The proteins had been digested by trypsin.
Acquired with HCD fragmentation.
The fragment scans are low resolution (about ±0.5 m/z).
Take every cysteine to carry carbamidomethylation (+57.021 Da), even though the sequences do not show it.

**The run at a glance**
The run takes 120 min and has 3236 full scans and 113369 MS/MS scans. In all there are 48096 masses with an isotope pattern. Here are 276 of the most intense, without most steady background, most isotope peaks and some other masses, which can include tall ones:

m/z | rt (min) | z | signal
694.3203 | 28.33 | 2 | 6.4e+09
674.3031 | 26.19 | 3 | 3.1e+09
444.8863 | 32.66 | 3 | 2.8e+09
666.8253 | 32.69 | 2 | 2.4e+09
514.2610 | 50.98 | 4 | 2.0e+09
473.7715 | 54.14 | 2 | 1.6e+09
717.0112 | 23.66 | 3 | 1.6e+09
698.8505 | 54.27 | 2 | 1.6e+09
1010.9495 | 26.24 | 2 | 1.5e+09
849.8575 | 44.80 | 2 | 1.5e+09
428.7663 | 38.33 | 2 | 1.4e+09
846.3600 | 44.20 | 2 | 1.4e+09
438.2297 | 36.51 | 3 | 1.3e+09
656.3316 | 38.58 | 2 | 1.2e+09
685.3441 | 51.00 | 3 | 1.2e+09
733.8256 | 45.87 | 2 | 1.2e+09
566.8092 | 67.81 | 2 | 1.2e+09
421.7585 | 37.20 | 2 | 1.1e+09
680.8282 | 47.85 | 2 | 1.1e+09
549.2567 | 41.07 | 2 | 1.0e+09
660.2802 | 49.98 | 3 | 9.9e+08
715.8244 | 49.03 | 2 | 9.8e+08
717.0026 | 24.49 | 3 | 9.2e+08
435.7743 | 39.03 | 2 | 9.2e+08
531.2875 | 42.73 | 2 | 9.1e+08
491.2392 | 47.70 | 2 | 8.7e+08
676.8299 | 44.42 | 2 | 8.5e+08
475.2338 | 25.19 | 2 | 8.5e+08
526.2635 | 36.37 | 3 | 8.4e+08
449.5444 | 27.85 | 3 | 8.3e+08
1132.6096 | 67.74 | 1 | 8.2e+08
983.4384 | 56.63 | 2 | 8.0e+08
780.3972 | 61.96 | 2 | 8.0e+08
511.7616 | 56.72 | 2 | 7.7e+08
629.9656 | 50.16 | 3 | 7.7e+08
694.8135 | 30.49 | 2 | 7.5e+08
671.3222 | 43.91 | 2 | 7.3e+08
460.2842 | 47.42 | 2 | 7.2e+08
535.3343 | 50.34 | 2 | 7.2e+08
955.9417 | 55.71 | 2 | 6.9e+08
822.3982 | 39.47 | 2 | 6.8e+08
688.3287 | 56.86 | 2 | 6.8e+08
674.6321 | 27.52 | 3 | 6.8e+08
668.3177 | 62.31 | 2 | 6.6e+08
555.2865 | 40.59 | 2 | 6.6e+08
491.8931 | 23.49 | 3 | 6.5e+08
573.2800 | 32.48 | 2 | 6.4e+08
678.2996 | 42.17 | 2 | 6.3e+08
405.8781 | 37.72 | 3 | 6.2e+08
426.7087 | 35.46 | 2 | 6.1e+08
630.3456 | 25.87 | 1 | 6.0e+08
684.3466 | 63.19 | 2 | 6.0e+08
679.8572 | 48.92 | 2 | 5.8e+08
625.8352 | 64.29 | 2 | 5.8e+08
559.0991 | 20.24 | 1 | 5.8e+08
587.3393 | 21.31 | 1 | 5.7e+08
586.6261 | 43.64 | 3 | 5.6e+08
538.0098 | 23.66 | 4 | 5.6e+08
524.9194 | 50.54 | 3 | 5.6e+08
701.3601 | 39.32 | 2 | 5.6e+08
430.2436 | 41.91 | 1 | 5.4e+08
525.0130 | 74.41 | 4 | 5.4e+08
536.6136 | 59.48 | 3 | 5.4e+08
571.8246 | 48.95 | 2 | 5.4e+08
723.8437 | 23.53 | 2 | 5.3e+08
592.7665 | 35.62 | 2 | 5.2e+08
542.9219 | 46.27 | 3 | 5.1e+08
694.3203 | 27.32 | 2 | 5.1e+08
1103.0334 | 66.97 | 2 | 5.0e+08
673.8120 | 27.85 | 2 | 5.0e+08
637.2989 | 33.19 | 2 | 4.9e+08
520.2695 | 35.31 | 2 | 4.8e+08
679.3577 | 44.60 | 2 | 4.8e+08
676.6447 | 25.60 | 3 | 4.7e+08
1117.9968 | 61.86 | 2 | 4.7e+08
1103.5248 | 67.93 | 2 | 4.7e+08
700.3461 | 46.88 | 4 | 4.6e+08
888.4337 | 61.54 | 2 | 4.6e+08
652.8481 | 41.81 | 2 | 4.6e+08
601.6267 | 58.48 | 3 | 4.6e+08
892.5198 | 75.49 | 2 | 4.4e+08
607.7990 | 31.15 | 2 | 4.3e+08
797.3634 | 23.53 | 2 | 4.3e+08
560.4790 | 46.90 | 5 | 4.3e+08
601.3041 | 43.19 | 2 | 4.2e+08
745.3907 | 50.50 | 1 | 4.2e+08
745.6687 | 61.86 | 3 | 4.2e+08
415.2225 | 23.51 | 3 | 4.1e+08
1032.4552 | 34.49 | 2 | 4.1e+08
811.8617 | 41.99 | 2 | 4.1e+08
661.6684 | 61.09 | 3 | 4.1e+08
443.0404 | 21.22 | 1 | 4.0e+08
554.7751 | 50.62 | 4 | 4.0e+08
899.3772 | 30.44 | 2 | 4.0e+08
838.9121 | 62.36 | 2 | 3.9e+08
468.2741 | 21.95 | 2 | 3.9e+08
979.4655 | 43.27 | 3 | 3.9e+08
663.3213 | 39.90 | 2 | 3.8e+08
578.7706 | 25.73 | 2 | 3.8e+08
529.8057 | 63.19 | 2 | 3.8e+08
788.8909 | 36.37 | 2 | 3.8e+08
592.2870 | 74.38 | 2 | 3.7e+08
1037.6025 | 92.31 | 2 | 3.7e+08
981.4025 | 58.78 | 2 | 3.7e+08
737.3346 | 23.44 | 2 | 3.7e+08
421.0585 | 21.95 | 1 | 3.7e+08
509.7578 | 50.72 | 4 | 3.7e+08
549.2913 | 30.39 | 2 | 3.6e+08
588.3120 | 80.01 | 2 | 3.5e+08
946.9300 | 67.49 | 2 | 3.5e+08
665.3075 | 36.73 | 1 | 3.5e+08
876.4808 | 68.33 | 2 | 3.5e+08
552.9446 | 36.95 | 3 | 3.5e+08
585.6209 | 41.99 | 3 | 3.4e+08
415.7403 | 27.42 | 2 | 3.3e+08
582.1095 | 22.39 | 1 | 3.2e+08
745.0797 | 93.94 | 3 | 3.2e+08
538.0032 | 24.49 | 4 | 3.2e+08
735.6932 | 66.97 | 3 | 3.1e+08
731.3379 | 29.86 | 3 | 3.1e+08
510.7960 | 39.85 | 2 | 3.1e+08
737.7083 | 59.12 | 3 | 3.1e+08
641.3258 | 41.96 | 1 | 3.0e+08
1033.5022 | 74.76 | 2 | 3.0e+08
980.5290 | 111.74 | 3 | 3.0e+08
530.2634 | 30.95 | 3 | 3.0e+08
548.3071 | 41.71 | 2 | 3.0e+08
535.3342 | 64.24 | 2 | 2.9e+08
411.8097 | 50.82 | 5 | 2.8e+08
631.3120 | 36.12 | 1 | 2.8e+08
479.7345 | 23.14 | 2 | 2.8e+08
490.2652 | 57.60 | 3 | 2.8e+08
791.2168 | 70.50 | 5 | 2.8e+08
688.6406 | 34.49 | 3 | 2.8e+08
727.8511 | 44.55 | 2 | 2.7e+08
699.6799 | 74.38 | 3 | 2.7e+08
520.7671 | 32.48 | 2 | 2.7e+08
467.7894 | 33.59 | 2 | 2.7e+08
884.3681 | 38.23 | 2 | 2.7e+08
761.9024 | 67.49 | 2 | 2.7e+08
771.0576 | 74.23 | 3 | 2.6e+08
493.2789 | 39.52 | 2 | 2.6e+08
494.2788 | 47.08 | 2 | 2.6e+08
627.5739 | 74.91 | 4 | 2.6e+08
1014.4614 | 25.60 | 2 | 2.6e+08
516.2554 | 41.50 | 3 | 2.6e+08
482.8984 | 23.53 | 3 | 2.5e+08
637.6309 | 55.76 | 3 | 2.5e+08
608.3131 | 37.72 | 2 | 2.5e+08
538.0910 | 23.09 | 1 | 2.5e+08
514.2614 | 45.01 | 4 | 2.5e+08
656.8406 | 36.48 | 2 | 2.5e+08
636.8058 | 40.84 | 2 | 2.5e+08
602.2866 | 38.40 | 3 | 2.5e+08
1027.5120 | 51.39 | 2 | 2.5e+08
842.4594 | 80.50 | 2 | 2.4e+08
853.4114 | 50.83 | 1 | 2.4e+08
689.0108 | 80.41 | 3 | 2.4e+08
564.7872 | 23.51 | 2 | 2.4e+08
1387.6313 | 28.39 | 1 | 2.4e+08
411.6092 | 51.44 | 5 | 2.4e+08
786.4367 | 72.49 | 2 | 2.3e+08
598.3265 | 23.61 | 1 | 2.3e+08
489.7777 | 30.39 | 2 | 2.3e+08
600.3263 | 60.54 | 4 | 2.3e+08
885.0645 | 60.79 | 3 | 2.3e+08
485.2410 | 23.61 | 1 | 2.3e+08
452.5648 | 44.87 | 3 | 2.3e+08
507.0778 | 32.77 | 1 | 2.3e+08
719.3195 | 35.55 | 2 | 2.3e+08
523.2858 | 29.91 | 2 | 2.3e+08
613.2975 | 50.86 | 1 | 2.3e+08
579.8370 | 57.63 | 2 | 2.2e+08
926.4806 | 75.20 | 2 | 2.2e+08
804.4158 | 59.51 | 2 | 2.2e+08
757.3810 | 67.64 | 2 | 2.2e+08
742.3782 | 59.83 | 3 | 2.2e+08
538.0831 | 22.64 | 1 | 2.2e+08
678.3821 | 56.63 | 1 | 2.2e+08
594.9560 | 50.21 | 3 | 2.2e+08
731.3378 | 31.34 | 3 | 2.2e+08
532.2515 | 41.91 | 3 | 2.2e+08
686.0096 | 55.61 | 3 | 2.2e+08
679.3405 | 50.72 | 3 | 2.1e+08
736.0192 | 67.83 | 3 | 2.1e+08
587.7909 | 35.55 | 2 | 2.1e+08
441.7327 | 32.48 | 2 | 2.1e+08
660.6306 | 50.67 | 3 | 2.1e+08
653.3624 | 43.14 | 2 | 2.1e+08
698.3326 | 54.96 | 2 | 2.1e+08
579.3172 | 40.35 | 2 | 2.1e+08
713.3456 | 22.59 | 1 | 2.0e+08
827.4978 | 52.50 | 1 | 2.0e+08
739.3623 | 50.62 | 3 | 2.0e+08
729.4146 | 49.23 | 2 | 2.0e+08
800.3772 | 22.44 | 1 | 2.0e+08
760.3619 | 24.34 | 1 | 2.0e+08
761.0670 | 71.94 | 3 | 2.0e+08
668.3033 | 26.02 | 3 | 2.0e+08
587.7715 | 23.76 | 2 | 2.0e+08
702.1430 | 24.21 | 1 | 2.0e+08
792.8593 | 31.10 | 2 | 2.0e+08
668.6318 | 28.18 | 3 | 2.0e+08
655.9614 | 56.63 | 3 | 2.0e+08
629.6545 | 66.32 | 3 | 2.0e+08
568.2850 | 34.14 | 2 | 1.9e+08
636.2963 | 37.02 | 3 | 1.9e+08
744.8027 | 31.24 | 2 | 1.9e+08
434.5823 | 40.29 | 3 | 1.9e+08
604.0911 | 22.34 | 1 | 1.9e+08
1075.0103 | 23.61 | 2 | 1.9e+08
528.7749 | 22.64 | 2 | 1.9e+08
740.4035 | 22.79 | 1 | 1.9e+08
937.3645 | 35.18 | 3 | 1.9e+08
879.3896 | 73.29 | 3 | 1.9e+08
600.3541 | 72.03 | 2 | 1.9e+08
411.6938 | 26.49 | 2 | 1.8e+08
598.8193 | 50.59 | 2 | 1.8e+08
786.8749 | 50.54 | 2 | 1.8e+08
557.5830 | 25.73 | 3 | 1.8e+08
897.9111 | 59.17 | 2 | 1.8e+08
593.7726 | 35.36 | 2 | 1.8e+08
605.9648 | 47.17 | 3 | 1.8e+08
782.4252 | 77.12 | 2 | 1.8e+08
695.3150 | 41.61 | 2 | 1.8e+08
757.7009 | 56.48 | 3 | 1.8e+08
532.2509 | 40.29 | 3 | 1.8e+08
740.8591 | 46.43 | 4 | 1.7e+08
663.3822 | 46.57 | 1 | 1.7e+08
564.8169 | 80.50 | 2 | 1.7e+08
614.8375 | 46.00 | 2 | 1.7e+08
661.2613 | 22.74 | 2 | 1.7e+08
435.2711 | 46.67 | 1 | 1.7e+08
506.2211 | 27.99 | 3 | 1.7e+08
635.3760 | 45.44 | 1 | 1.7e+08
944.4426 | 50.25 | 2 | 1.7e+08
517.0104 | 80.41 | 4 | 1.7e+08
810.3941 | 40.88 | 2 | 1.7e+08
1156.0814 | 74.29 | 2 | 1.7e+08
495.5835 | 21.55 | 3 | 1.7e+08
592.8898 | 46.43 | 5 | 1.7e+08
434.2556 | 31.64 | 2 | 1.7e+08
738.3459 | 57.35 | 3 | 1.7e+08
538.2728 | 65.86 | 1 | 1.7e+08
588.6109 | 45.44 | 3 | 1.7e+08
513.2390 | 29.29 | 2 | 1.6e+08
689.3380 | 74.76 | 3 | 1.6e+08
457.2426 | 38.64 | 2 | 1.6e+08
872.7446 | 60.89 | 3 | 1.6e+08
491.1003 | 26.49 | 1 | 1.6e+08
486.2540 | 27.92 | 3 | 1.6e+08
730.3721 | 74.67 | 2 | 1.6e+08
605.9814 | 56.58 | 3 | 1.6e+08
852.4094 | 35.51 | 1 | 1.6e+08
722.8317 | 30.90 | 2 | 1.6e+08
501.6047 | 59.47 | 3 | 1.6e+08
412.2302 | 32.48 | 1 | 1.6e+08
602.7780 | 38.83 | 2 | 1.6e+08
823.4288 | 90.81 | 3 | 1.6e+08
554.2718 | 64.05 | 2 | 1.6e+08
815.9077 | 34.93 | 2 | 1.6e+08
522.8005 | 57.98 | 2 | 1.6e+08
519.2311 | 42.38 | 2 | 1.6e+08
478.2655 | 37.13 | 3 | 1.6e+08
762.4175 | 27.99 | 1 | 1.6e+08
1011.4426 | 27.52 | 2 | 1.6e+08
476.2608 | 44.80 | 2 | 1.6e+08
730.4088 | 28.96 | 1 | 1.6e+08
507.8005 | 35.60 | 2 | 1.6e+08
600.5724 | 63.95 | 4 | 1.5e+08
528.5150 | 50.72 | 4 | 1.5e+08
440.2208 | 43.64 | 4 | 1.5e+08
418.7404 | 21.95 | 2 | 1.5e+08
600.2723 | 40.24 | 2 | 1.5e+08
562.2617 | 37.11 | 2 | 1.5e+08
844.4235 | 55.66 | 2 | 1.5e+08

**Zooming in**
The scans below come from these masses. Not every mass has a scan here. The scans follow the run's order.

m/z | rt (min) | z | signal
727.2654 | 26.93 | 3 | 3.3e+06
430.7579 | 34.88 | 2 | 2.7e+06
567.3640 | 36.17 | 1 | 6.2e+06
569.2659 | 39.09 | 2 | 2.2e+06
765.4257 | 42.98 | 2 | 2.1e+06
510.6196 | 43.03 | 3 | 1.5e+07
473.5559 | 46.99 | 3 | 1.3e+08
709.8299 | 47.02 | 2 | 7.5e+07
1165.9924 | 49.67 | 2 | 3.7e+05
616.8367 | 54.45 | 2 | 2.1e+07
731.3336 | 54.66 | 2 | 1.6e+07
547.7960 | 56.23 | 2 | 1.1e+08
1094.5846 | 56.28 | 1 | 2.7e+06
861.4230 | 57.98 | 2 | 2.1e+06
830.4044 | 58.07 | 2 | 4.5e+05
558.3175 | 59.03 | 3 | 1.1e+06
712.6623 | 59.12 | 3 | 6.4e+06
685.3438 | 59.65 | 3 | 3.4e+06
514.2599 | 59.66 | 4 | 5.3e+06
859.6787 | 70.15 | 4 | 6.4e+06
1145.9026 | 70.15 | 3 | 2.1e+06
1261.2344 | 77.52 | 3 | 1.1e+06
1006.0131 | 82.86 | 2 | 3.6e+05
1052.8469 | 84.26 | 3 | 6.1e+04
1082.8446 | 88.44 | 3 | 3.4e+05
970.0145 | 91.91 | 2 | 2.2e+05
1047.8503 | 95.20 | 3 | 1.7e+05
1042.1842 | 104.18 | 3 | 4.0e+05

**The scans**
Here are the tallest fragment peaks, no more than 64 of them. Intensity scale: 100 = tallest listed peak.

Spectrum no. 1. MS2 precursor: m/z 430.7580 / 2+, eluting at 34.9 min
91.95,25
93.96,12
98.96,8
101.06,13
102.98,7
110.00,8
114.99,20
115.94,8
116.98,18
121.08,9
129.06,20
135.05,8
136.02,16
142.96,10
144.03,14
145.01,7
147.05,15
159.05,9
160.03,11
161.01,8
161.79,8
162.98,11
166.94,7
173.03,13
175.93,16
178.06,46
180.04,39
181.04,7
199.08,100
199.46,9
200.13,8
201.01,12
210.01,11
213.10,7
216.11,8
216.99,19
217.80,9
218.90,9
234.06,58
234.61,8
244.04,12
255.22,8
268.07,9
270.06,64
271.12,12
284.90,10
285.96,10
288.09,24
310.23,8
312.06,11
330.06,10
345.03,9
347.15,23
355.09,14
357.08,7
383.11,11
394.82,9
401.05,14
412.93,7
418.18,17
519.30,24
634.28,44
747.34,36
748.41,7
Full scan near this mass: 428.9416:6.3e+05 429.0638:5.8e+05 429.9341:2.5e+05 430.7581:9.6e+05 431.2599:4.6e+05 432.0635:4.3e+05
Top candidate: ILDTALSK
Conf.: 99%
Peak identities:
147.05,y1
234.06,y2
347.15,y3
418.18,y4
519.30,y5
634.28,y6
747.34,y7
129.06,y1-H2O
216.11,y2-H2O
199.08,a2
748.41,y7 isotope

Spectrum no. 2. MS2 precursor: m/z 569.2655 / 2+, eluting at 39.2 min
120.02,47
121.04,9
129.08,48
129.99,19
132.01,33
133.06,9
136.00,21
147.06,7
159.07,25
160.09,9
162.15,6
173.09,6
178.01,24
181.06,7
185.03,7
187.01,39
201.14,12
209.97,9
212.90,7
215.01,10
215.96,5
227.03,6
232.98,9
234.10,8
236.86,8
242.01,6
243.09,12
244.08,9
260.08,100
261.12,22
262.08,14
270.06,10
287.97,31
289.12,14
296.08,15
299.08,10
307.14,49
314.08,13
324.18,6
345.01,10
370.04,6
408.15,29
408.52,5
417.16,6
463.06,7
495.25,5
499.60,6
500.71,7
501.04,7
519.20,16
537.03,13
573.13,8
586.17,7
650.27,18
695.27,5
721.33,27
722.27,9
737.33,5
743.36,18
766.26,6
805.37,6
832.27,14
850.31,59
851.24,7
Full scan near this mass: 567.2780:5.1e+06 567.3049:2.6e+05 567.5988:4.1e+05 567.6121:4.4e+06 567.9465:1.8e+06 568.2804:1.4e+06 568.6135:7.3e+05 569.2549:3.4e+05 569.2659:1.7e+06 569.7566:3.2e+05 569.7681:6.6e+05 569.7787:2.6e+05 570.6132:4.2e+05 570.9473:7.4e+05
Top candidate: TWEALETCK
Conf.: 99%
Peak identities:
147.06,y1
307.14,y2
408.15,y3
650.27,y5
721.33,y6
850.31,y7
287.97,b2
417.16,b3
129.08,y1-H2O
270.06,b2-H2O
260.08,a2
519.20,y4-H2O or y8^2+
159.07,imm. W
722.27,y6 isotope
851.24,y7 isotope

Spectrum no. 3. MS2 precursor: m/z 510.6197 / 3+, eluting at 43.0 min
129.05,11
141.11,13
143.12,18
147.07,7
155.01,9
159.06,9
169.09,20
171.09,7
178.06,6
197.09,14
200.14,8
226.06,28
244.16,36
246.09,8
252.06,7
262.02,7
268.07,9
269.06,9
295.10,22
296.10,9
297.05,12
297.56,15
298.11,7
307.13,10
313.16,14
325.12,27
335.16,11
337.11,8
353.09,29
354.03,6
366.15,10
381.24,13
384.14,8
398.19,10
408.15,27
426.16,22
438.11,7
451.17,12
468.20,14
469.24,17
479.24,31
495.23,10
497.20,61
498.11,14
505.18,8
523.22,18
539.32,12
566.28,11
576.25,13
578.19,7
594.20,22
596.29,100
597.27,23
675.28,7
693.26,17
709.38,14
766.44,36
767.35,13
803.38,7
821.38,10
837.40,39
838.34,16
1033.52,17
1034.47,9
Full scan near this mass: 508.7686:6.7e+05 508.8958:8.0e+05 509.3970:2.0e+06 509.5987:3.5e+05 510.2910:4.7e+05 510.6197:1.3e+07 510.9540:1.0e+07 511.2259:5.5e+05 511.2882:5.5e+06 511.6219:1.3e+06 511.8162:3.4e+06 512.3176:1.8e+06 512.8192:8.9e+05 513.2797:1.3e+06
Top candidate: APGASIPVAGLGASHPK
Conf.: 98%
Peak identities:
147.07,y1
244.16,y2
381.24,y3
468.20,y4
539.32,y5
596.29,y6
709.38,y7
766.44,y8
837.40,y9
1033.52,y11
169.09,b2
226.06,b3
297.05,b4
384.14,b5
497.20,b6
594.20,b7
693.26,b8
821.38,b10
129.05,y1-H2O
451.17,y4-NH3
578.19,y6-H2O
366.15,b5-H2O
479.24,b6-H2O
576.25,b7-H2O
675.28,b8-H2O
803.38,b10-H2O
141.11,a2
469.24,a6 or y10^2+
566.28,a7 or b14-H2O^2+
498.11,b6 isotope
597.27,y6 isotope
767.35,y8 isotope
838.34,y9 isotope
1034.47,y11 isotope

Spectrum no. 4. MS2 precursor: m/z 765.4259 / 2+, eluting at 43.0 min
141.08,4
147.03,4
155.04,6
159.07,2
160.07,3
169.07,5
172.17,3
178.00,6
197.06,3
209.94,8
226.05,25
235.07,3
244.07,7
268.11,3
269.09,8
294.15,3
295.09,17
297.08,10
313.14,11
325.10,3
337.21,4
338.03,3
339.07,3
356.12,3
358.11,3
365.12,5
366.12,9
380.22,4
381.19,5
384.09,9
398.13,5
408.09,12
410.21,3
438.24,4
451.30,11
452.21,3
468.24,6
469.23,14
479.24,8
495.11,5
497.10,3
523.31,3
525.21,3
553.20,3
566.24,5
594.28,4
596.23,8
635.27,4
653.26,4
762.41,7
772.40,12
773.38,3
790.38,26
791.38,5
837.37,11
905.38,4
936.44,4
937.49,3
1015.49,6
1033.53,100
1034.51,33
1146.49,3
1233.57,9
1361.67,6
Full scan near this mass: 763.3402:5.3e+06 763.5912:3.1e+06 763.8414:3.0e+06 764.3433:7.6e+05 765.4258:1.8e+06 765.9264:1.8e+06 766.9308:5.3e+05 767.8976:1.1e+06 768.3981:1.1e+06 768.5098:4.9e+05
Same neutral mass as scan 3, in a different charge state and at about the same time. The peaks in common include that scan's b7, y1, y2, y3, y4, y6, y9 and y11.
Top candidate: APGASIPVAGLGASHPK
Conf.: 99%
Peak identities:
147.03,y1
244.07,y2
381.19,y3
468.24,y4
596.23,y6
837.37,y9
936.44,y10
1033.53,y11
1146.49,y12
1233.57,y13
1361.67,y15
169.07,b2
226.05,b3
297.08,b4
384.09,b5
497.10,b6
594.28,b7
451.30,y4-NH3
1015.49,y11-H2O
366.12,b5-H2O
479.24,b6-H2O
141.08,a2
269.09,a4
356.12,a5
469.23,a6
566.24,a7
452.21,y4-NH3 isotope
937.49,y10 isotope
1034.51,y11 isotope

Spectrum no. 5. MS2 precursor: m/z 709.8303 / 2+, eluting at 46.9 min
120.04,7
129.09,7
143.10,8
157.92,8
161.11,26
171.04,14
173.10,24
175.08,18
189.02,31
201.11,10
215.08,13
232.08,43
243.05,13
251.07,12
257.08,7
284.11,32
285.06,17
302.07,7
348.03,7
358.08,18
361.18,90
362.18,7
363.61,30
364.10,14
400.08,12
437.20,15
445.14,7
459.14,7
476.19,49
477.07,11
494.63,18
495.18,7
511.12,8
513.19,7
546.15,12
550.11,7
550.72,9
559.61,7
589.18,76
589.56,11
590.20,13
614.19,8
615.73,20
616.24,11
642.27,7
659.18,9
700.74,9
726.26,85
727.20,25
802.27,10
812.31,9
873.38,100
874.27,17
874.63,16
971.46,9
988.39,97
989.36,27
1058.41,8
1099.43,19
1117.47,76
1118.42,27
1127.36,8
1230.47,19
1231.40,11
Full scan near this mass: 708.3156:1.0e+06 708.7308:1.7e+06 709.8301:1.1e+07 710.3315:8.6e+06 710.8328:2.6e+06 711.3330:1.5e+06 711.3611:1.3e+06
Top candidate: TSLEDFHLDEGR
Conf.: 99%
Peak identities:
175.08,y1
232.08,y2
361.18,y3
476.19,y4
589.18,y5
726.26,y6
363.61,y6^2+
873.38,y7
437.20,y7^2+
988.39,y8
494.63,y8^2+
1117.47,y9
1230.47,y10
615.73,y10^2+
659.18,y11^2+
189.02,b2
302.07,b3
546.15,b5
1058.41,b9
215.08,y2-NH3
459.14,y4-NH3
1099.43,y9-H2O
550.11,y9-H2O^2+
171.04,b2-H2O
284.11,b3-H2O
812.31,b7-H2O
161.11,a2
802.27,a7
700.74,prec-H2O^2+
120.04,imm. F
362.18,y3 isotope
477.07,y4 isotope
727.20,y6 isotope
874.27,y7 isotope
989.36,y8 isotope
1118.42,y9 isotope
1231.40,y10 isotope

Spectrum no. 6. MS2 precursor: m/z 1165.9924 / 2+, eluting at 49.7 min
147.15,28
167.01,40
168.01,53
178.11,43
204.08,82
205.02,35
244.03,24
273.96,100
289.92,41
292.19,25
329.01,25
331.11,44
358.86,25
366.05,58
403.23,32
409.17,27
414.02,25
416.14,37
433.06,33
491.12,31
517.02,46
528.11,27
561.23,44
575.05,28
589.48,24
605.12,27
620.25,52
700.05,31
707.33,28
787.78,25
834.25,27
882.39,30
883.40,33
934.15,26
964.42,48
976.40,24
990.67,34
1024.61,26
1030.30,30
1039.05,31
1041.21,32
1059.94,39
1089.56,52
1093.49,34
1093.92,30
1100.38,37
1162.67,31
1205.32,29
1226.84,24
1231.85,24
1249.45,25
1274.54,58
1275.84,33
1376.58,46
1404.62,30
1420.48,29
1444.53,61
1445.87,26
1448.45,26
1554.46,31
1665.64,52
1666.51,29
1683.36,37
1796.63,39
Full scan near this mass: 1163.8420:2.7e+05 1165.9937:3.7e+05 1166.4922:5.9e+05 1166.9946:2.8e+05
Top candidate: GFSDGAIECETAENTEECIAK
Conf.: 99%
Peak identities:
147.15,y1
331.11,y3
491.12,y4
620.25,y5
964.42,y8
1093.49,y9
1554.46,y13
1683.36,y14
1796.63,y15
934.15,y16^2+
292.19,b3
273.96,b3-H2O
517.02,b6-H2O

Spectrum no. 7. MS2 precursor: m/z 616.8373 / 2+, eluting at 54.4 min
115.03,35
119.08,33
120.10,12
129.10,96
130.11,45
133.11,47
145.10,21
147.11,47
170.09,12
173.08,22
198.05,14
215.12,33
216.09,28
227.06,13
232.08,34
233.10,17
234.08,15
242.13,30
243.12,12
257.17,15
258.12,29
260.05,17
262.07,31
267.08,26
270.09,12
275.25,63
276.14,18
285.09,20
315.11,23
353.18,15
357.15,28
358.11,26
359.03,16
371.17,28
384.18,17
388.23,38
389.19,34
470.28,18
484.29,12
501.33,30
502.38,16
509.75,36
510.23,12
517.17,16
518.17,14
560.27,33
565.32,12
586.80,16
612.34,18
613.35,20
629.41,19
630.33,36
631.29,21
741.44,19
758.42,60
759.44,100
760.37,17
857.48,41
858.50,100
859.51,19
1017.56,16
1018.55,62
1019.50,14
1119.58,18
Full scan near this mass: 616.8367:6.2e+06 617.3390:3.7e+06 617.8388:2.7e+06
Top candidate: [Carbamyl]-ATCVEQILKK
Conf.: 85%
Peak identities:
147.11,y1
275.25,y2
388.23,y3
501.33,y4
629.41,y5
315.11,y5^2+
758.42,y6
857.48,y7
1017.56,y8
509.75,y8^2+
560.27,y9^2+
115.03,b1
216.09,b2
129.10,y1-H2O
257.17,y2-H2O
258.12,y2-NH3
484.29,y4-NH3
612.34,y5-NH3
741.44,y6-NH3
198.05,b2-H2O

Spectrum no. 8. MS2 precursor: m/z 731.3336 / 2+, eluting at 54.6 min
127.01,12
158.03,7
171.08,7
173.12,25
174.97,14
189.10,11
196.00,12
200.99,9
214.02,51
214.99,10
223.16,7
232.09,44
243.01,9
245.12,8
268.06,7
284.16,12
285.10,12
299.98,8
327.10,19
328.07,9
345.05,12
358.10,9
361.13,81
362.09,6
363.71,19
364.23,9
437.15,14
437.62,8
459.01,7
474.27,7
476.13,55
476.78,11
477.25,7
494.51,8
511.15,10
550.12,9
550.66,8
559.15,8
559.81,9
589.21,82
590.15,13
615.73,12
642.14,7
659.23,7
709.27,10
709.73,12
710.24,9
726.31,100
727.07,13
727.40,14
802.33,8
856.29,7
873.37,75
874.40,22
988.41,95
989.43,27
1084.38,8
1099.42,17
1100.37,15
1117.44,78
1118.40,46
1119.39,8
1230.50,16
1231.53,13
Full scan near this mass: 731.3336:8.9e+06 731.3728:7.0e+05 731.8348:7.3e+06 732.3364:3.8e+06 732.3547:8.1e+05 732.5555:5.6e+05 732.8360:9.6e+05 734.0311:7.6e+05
Against scan 5, this peptide measures about 43.01 Da heavier. Shared peaks include that scan's y3, y4, y6, y6^2+, y7, y8, y9 and y11^2+. Shifted by that mass: scan 5's b3 to 345.05.
Top candidate: [Carbamyl]-TSLEDFHLDEGR
Conf.: 85%
Peak identities:
174.97,y1
361.13,y3
476.13,y4
726.31,y6
363.71,y6^2+
873.37,y7
988.41,y8
1117.44,y9
559.15,y9^2+
659.23,y11^2+
345.05,b3
474.27,b4
158.03,y1-NH3
459.01,y4-NH3
709.27,y6-NH3
1099.42,y9-H2O
327.10,b3-H2O
214.02,b2-H2O or y2-H2O
232.09,y2 or b2
437.15,y7^2+ or b7^2+
589.21,y5 or b5
615.73,y10^2+ or b10^2+
1230.50,y10 or b10
362.09,y3 isotope
874.40,y7 isotope
989.43,y8 isotope
1118.40,y9 isotope

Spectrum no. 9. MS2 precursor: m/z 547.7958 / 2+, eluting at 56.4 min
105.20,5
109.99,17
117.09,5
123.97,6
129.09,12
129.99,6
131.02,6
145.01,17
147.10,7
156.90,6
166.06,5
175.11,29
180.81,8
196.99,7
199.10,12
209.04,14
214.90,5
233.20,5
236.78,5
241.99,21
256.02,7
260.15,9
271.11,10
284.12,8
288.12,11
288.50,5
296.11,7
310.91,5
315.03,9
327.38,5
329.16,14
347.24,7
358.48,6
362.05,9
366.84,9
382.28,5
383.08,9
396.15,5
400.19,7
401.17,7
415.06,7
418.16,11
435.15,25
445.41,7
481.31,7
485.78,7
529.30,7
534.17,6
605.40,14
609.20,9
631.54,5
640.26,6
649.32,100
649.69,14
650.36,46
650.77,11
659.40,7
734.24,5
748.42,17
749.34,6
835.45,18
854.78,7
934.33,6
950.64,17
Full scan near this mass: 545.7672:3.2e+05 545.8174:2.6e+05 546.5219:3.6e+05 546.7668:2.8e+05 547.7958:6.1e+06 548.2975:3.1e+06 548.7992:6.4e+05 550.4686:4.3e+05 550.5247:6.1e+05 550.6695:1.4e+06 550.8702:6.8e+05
Top candidate: GSDSVTIFLR
Conf.: 99%
Peak identities:
175.11,y1
288.12,y2
435.15,y3
649.32,y5
748.42,y6
835.45,y7
950.64,y8
145.01,b2
260.15,b3
271.11,y2-NH3
241.99,b3-H2O
329.16,b4-H2O
529.30,b6-H2O
117.09,a2
749.34,y6 isotope

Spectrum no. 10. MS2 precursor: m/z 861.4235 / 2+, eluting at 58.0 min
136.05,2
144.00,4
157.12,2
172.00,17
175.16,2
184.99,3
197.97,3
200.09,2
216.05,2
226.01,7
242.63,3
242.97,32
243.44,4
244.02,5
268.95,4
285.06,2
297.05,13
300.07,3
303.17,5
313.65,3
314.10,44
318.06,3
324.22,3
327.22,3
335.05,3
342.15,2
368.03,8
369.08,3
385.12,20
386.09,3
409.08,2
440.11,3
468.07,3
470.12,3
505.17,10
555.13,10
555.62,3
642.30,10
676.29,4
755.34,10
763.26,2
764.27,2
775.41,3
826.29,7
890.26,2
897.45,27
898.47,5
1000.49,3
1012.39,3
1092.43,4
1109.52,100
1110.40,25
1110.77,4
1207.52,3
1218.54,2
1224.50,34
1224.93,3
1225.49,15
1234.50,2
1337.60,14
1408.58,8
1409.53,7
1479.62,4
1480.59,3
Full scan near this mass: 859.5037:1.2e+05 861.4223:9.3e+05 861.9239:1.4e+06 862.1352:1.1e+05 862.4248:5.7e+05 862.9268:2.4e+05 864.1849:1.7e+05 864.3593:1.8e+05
Top candidate: [Carbamyl]-QAAAIDPDAALHAVCR
Conf.: 90%
Peak identities:
175.16,y1
335.05,y2
505.17,y4
642.30,y5
755.34,y6
826.29,y7
897.45,y8
1012.39,y9
1109.52,y10
555.13,y10^2+
1224.50,y11
1337.60,y12
1408.58,y13
1479.62,y14
172.00,b1
242.97,b2
314.10,b3
385.12,b4
157.12,y1-H2O
318.06,y2-NH3
1092.43,y10-NH3
1207.52,y11-NH3
226.01,b2-NH3
297.05,b3-NH3
368.03,b4-NH3
144.00,a1
470.12,a5
369.08,b4-NH3 isotope
386.09,b4 isotope
898.47,y8 isotope
1110.40,y10 isotope
1409.53,y13 isotope
1480.59,y14 isotope

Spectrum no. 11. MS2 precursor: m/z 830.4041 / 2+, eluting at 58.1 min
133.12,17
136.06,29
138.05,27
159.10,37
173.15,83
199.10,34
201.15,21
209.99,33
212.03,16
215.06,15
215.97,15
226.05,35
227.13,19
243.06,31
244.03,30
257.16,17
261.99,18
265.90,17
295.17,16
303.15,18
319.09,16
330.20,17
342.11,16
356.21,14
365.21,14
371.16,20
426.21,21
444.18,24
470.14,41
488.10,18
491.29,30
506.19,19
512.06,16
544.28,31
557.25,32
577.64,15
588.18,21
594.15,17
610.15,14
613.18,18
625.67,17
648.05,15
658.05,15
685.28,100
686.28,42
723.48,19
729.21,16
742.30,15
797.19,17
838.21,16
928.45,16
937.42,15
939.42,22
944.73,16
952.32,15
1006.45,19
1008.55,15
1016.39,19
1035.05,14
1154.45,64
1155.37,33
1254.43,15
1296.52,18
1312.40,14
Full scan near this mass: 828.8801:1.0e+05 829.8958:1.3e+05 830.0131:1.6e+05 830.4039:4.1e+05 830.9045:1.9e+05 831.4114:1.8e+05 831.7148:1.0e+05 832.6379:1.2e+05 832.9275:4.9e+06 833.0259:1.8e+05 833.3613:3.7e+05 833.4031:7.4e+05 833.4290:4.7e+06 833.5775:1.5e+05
Top candidate: SIFGTPEENPPSWAK
Conf.: 99%
Peak identities:
491.29,y4
588.18,y5
685.28,y6
928.45,y8
1154.45,y10
577.64,y10^2+
1312.40,y12
201.15,b2
506.19,b5
330.20,b3-H2O
488.10,b5-H2O
173.15,a2
159.10,imm. W
686.28,y6 isotope
1155.37,y10 isotope

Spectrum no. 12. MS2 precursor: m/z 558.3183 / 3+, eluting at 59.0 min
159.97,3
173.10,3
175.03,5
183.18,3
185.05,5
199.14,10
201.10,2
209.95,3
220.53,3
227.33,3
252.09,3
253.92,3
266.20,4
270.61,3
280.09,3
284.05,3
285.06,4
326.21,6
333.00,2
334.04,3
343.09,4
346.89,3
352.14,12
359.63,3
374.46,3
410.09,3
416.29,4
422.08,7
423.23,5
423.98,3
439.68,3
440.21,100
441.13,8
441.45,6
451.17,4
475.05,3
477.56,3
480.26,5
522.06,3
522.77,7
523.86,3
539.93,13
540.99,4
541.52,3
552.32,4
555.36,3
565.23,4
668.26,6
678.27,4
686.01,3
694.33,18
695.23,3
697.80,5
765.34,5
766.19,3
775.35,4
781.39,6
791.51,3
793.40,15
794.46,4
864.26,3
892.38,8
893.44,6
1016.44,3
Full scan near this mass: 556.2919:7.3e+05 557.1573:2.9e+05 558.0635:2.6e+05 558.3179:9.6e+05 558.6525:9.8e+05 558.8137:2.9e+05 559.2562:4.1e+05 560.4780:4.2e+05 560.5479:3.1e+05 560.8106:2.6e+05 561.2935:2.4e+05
Top candidate: TIHVNEVVLLDPPAR
Conf.: 99%
Peak identities:
175.03,y1
343.09,y3
440.21,y4
668.26,y6
781.39,y7
352.14,b3
451.17,b4
565.23,b5
694.33,b6
793.40,b7
892.38,b8
775.35,b7-H2O
441.13,y4 isotope
695.23,b6 isotope
794.46,b7 isotope

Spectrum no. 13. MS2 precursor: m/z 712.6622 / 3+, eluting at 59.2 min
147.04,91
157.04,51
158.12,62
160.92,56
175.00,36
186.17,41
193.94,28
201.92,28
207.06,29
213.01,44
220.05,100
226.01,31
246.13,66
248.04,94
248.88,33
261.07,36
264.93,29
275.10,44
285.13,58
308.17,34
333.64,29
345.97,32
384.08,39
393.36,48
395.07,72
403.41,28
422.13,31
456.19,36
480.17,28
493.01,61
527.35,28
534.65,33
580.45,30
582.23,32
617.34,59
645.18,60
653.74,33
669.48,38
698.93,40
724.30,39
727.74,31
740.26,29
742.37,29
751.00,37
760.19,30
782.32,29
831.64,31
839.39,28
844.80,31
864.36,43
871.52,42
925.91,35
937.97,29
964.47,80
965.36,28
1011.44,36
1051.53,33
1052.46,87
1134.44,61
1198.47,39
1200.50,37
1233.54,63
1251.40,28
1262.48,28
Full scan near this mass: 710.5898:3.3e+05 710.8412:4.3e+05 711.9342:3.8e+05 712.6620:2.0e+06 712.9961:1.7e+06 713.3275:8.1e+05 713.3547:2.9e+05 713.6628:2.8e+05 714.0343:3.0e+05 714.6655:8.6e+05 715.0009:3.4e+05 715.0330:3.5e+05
Top candidate: CSFCNAVVM[Oxidation]SHGTLYFVK
Conf.: 99%
Peak identities:
147.04,y1
246.13,y2
669.48,y5
964.47,y8
1051.53,y9
1198.47,y10
698.93,y12^2+
871.52,y15^2+
248.04,b2
395.07,b3
740.26,b6
839.39,b7
220.05,a2
965.36,y8 isotope

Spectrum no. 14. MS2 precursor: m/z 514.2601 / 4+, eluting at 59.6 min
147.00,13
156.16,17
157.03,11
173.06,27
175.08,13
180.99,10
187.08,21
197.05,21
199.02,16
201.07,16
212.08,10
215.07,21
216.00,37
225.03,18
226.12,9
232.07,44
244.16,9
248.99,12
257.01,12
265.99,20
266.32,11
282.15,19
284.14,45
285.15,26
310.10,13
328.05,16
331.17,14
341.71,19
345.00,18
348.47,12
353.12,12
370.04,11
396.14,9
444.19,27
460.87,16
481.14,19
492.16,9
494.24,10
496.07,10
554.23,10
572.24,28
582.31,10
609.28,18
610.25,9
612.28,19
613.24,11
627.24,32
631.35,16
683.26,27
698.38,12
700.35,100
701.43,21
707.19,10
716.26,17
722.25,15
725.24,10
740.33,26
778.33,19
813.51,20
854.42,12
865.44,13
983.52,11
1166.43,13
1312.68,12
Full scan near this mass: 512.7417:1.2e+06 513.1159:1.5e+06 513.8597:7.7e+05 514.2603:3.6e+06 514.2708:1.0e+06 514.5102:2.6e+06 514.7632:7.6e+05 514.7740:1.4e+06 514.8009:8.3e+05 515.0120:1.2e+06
Top candidate: LSQEFHSLEDKLDLDHK
Conf.: 90%
Peak identities:
147.00,y1
284.14,y2
627.24,y5
740.33,y6
983.52,y8
492.16,y8^2+
1312.68,y11
201.07,b2
494.24,y4-H2O
609.28,y5-H2O
722.25,y6-H2O
173.06,a2
725.24,y12^2+ or b6-NH3
610.25,y5-H2O isotope

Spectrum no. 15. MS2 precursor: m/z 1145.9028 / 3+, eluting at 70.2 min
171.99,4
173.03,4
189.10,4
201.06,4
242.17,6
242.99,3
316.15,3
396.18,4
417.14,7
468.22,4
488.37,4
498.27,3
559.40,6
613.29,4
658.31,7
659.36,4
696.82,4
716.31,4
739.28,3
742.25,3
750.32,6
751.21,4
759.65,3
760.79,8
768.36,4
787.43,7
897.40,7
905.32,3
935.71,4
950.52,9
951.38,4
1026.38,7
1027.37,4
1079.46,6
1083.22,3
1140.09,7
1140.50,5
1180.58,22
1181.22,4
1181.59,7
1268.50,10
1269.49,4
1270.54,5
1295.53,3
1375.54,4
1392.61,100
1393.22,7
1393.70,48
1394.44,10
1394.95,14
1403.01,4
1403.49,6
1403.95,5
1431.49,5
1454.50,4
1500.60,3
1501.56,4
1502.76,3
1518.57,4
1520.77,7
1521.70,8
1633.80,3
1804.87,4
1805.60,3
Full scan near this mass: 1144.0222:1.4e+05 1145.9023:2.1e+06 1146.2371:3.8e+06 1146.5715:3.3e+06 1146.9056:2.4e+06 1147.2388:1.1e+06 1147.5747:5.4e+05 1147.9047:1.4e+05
Top candidate: TSIDLTHEENQYSIGNLKPDTEYEVALISR
Conf.: 99%
Peak identities:
488.37,y4
559.40,y5
658.31,y6
787.43,y7
950.52,y8
1079.46,y9
1180.58,y10
1295.53,y11
1392.61,y12
696.82,y12^2+
1520.77,y13
1633.80,y14
1804.87,y16
189.10,b2
417.14,b4
768.36,b7
897.40,b8
1026.38,b9
1140.50,b10
1268.50,b11
1431.49,b12
716.31,b12^2+
1518.57,b13
613.29,b6-H2O
750.32,b7-H2O
1500.60,b13-H2O
1394.44,y24-H2O^2+ or y24-NH3^2+
951.38,y8 isotope
1027.37,b9 isotope
1269.49,b11 isotope
1521.70,y13 isotope

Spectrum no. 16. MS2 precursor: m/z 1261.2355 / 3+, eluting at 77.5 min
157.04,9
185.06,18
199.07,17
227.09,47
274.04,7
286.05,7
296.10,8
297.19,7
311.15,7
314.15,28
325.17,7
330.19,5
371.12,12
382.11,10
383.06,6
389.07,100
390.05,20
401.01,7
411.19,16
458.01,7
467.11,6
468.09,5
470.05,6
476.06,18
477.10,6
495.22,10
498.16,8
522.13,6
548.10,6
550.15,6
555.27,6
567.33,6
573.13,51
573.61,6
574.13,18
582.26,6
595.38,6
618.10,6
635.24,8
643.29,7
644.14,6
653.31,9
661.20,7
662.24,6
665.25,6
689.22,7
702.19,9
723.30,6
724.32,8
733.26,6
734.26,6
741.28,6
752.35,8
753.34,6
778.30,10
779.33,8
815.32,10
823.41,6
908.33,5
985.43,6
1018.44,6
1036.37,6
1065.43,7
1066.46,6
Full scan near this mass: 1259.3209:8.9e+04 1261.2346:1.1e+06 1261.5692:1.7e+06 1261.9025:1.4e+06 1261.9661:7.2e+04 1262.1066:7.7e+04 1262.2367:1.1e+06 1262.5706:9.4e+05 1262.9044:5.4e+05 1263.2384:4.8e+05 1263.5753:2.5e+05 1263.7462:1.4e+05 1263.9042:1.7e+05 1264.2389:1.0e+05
Top candidate: ALTYTEVEECGCAGLQCDSPGGLGLSAVALEPSPESG
Conf.: 90%
Peak identities:
389.07,y4
476.06,y5
573.13,y6
702.19,y7
815.32,y8
985.43,y10
185.06,b2
286.05,b3
550.15,b5
778.30,b7
1036.37,b9
274.04,y3-H2O
371.12,y4-H2O
661.20,b6-H2O
1018.44,b9-H2O
157.04,a2
390.05,y4 isotope
477.10,y5 isotope

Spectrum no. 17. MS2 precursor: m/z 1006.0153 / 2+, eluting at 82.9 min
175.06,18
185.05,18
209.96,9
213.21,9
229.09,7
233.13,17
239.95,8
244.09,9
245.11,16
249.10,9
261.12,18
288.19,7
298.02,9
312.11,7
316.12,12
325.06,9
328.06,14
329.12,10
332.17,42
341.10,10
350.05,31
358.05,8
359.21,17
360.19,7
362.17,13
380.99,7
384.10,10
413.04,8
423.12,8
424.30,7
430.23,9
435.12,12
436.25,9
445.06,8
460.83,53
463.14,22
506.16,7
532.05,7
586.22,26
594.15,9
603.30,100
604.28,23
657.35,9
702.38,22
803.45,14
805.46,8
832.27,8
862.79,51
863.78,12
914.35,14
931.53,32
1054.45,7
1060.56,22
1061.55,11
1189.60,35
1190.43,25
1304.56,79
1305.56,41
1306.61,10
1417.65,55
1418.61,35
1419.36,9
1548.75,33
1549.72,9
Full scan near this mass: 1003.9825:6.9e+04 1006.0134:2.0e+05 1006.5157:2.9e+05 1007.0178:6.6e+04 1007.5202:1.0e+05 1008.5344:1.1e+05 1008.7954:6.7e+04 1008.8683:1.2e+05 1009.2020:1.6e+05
Top candidate: TTFLMIDEEQTVPFALR
Conf.: 99%
Peak identities:
288.19,y2
359.21,y3
506.16,y4
603.30,y5
702.38,y6
803.45,y7
931.53,y8
1060.56,y9
1189.60,y10
1304.56,y11
1417.65,y12
1548.75,y13
350.05,b3
463.14,b4
594.15,b5
341.10,y3-H2O
185.05,b2-H2O
332.17,b3-H2O
445.06,b4-H2O
435.12,a4
175.06,y1 or a2
586.22,y5-NH3 or y10-H2O^2+
604.28,y5 isotope
1061.55,y9 isotope
1190.43,y10 isotope
1305.56,y11 isotope
1418.61,y12 isotope
1549.72,y13 isotope

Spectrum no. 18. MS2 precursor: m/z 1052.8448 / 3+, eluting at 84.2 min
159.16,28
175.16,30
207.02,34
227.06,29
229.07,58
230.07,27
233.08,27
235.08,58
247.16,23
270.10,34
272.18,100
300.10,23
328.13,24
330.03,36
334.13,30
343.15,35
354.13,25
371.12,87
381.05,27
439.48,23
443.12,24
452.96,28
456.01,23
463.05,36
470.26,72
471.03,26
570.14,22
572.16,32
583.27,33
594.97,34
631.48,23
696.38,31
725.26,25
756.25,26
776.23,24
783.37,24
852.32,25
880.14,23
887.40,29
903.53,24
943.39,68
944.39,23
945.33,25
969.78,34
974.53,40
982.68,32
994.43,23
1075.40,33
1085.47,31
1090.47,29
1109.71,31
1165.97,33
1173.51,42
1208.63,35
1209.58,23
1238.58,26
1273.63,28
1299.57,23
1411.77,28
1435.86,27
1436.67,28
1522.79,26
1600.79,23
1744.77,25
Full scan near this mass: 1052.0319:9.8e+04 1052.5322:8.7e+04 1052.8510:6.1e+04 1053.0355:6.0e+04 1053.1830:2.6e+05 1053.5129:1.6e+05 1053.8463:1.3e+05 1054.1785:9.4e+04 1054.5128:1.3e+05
Top candidate: SFVEVTEEGTEAAAATGAVVM[Oxidation]M[Oxidation]CSLIVVPR
Conf.: 99%
Peak identities:
175.16,y1
272.18,y2
371.12,y3
470.26,y4
583.27,y5
696.38,y6
783.37,y7
943.39,y8
1090.47,y9
1435.86,y12
235.08,b2
334.13,b3
463.05,b4
1208.63,b11
354.13,y3-NH3
1238.58,y24-H2O^2+
852.32,b18-H2O^2+
207.02,a2
944.39,y8 isotope
1209.58,b11 isotope
1436.67,y12 isotope

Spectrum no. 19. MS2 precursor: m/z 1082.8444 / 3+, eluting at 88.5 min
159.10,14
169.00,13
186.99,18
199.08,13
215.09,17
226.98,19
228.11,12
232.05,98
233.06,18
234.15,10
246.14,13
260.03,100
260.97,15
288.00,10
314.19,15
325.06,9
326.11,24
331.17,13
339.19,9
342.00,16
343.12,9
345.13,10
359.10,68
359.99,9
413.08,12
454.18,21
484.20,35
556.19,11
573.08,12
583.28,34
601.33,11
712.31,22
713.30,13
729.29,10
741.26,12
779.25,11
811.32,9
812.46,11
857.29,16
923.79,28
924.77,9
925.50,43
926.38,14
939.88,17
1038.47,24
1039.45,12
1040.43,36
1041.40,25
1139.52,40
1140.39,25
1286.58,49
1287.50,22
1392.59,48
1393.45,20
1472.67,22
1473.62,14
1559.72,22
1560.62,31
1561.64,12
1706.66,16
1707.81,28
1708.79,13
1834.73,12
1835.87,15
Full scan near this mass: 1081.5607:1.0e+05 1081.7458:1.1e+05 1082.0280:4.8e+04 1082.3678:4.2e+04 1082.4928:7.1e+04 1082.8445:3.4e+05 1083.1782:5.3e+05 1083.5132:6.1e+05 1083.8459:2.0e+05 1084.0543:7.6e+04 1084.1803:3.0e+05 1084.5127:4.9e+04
Top candidate: CVVVDVGQDDPEVQFSWFVDNVEVHTAR
Conf.: 99%
Peak identities:
246.14,y2
484.20,y4
583.28,y5
712.31,y6
811.32,y7
925.50,y8
1040.43,y9
1139.52,y10
1286.58,y11
1472.67,y12
1559.72,y13
1706.66,y14
1834.73,y15
260.03,b2
359.10,b3
573.08,b5
729.29,b7
857.29,b8
232.05,a2
331.17,a3
159.10,imm. W
359.99,b3 isotope
926.38,y8 isotope
1041.40,y9 isotope
1140.39,y10 isotope
1287.50,y11 isotope
1473.62,y12 isotope
1835.87,y15 isotope

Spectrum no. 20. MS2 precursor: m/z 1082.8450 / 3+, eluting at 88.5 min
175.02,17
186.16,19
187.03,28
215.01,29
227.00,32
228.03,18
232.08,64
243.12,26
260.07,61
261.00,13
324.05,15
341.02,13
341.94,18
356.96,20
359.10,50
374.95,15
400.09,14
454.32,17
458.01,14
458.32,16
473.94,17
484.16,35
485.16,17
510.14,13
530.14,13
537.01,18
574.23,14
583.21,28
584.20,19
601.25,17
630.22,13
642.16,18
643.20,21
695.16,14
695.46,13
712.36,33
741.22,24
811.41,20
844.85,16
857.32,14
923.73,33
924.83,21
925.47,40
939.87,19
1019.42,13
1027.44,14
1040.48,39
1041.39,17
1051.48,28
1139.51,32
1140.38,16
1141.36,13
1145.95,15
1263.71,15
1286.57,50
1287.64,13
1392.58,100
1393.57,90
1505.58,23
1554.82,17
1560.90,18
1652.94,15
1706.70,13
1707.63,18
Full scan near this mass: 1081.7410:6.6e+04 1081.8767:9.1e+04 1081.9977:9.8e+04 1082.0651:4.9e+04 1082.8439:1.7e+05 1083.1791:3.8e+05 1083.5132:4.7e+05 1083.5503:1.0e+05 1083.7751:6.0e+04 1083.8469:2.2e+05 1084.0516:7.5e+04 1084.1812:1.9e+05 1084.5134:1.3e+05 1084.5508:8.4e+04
Same precursor as scan 19 and at about the same time. Shared peaks include that scan's y5, y6, y7, y8, y9, y10, y11 and y14.
Top candidate: CVVVDVGQDDPEVQFSWFVDNVEVHTAR
Conf.: 99%
Peak identities:
175.02,y1
484.16,y4
583.21,y5
712.36,y6
811.41,y7
925.47,y8
1040.48,y9
1139.51,y10
1286.57,y11
1706.70,y14
260.07,b2
359.10,b3
458.32,b4
857.32,b8
341.02,b3-H2O
232.08,a2
844.85,b15^2+ or y14-H2O^2+
1041.39,y9 isotope
1140.38,y10 isotope
1287.64,y11 isotope

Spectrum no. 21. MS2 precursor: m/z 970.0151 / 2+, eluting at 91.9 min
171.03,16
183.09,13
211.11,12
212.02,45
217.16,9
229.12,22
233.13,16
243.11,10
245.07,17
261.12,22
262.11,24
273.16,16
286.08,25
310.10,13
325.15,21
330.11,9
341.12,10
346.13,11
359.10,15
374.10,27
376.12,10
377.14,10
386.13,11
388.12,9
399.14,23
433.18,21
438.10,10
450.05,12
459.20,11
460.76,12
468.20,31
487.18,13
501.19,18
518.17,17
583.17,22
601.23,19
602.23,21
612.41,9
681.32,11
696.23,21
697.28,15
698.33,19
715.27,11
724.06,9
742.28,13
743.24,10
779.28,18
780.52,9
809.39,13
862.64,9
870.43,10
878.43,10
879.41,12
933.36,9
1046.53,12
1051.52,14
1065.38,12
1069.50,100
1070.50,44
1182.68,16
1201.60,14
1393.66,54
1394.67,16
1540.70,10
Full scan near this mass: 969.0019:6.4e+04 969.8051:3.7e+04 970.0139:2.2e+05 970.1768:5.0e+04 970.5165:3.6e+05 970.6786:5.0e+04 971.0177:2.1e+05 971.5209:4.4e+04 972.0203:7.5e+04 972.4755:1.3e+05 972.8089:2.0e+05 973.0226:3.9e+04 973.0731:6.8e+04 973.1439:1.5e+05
Top candidate: LGLDFPNLPYLIDGTYK
Conf.: 99%
Peak identities:
310.10,y2
468.20,y4
583.17,y5
696.23,y6
809.39,y7
1069.50,y9
1182.68,y10
1393.66,y12
1540.70,y13
171.03,b2
399.14,b4
870.43,b8
1051.52,y9-H2O
518.17,a5
1070.50,y9 isotope
1394.67,y12 isotope

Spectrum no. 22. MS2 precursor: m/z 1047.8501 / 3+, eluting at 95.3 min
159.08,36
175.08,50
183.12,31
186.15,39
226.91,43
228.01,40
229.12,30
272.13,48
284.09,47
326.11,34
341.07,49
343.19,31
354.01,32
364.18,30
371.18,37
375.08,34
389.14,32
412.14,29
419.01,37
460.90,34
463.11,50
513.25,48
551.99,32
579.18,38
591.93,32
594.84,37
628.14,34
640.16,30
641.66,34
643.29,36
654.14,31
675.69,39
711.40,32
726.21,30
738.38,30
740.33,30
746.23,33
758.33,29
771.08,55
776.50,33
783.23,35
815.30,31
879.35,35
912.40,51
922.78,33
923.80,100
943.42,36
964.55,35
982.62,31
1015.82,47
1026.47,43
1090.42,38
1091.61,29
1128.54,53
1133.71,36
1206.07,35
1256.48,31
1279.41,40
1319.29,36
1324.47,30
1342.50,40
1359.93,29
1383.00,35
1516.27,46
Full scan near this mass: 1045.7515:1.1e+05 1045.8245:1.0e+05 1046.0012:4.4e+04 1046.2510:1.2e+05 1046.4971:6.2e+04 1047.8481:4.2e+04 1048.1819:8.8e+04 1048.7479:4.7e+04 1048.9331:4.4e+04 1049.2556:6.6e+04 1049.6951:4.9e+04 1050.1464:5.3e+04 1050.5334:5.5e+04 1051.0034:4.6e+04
Top candidate: SFVEVTEEGTEAAAATGAVVMM[Oxidation]CSLIVVPR at M+1
Conf.: 80%
Other candidates: SFVEVTEEGTEAAAATGAVVM[Oxidation]MCSLIVVPR at M+1 - 10%
Localization is not certain.
Peak identities (best match):
175.08,y1
272.13,y2
371.18,y3
943.42,y8
1090.42,y9
463.11,b4
1026.47,b21^2+
1279.41,b12 or b25^2+
1091.61,y9 isotope

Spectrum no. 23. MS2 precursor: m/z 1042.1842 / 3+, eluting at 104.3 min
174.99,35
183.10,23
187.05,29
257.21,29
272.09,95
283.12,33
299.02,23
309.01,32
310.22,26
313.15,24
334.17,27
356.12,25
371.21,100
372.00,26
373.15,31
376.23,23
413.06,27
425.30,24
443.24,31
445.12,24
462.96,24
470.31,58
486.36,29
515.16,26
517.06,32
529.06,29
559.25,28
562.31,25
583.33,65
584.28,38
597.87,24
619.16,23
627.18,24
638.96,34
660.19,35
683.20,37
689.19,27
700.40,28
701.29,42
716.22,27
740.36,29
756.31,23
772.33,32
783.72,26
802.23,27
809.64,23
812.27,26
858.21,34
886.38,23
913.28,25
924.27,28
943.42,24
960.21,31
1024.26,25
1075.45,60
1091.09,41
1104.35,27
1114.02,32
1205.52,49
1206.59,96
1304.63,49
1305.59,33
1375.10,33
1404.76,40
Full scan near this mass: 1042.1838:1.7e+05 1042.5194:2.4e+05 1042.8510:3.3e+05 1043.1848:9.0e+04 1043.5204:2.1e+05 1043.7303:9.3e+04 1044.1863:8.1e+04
Relative to scan 18, the neutral mass is about 31.98 Da lighter. The peaks in common include scan 18's b3, y1, y2, y3, y4, y5 and y8.
Top candidate: SFVEVTEEGTEAAAATGAVVMMCSLIVVPR
Conf.: 90%
Peak identities:
174.99,y1
272.09,y2
371.21,y3
470.31,y4
583.33,y5
943.42,y8
1205.52,y10
1304.63,y11
334.17,b3
562.31,b5
960.21,b20^2+
445.12,b4-H2O
1305.59,y11 isotope

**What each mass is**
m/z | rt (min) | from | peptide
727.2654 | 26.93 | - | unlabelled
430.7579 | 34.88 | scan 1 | ILDTALSK
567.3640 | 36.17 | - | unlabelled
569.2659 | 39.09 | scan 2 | TWEALETCK
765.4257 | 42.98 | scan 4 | APGASIPVAGLGASHPK
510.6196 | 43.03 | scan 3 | APGASIPVAGLGASHPK
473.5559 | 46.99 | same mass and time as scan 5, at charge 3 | TSLEDFHLDEGR
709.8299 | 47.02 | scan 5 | TSLEDFHLDEGR
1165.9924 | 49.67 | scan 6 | GFSDGAIECETAENTEECIAK
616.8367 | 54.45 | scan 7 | [Carbamyl]-ATCVEQILKK
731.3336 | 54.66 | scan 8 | [Carbamyl]-TSLEDFHLDEGR
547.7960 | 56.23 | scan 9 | GSDSVTIFLR
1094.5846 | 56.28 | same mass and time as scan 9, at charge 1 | GSDSVTIFLR
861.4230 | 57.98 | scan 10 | [Carbamyl]-QAAAIDPDAALHAVCR
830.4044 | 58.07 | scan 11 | SIFGTPEENPPSWAK
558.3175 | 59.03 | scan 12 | TIHVNEVVLLDPPAR
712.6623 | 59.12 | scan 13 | CSFCNAVVM[Oxidation]SHGTLYFVK
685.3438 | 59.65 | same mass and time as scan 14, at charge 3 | LSQEFHSLEDKLDLDHK
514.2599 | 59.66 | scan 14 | LSQEFHSLEDKLDLDHK
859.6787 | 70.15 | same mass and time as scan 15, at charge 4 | TSIDLTHEENQYSIGNLKPDTEYEVALISR
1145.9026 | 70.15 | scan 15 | TSIDLTHEENQYSIGNLKPDTEYEVALISR
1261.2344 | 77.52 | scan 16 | ALTYTEVEECGCAGLQCDSPGGLGLSAVALEPSPESG
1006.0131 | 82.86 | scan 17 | TTFLMIDEEQTVPFALR
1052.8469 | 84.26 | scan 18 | SFVEVTEEGTEAAAATGAVVM[Oxidation]M[Oxidation]CSLIVVPR
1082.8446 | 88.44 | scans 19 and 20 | CVVVDVGQDDPEVQFSWFVDNVEVHTAR
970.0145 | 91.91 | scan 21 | LGLDFPNLPYLIDGTYK
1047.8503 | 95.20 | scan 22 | SFVEVTEEGTEAAAATGAVVMM[Oxidation]CSLIVVPR at M+1 (site uncertain)
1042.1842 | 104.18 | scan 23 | SFVEVTEEGTEAAAATGAVVMMCSLIVVPR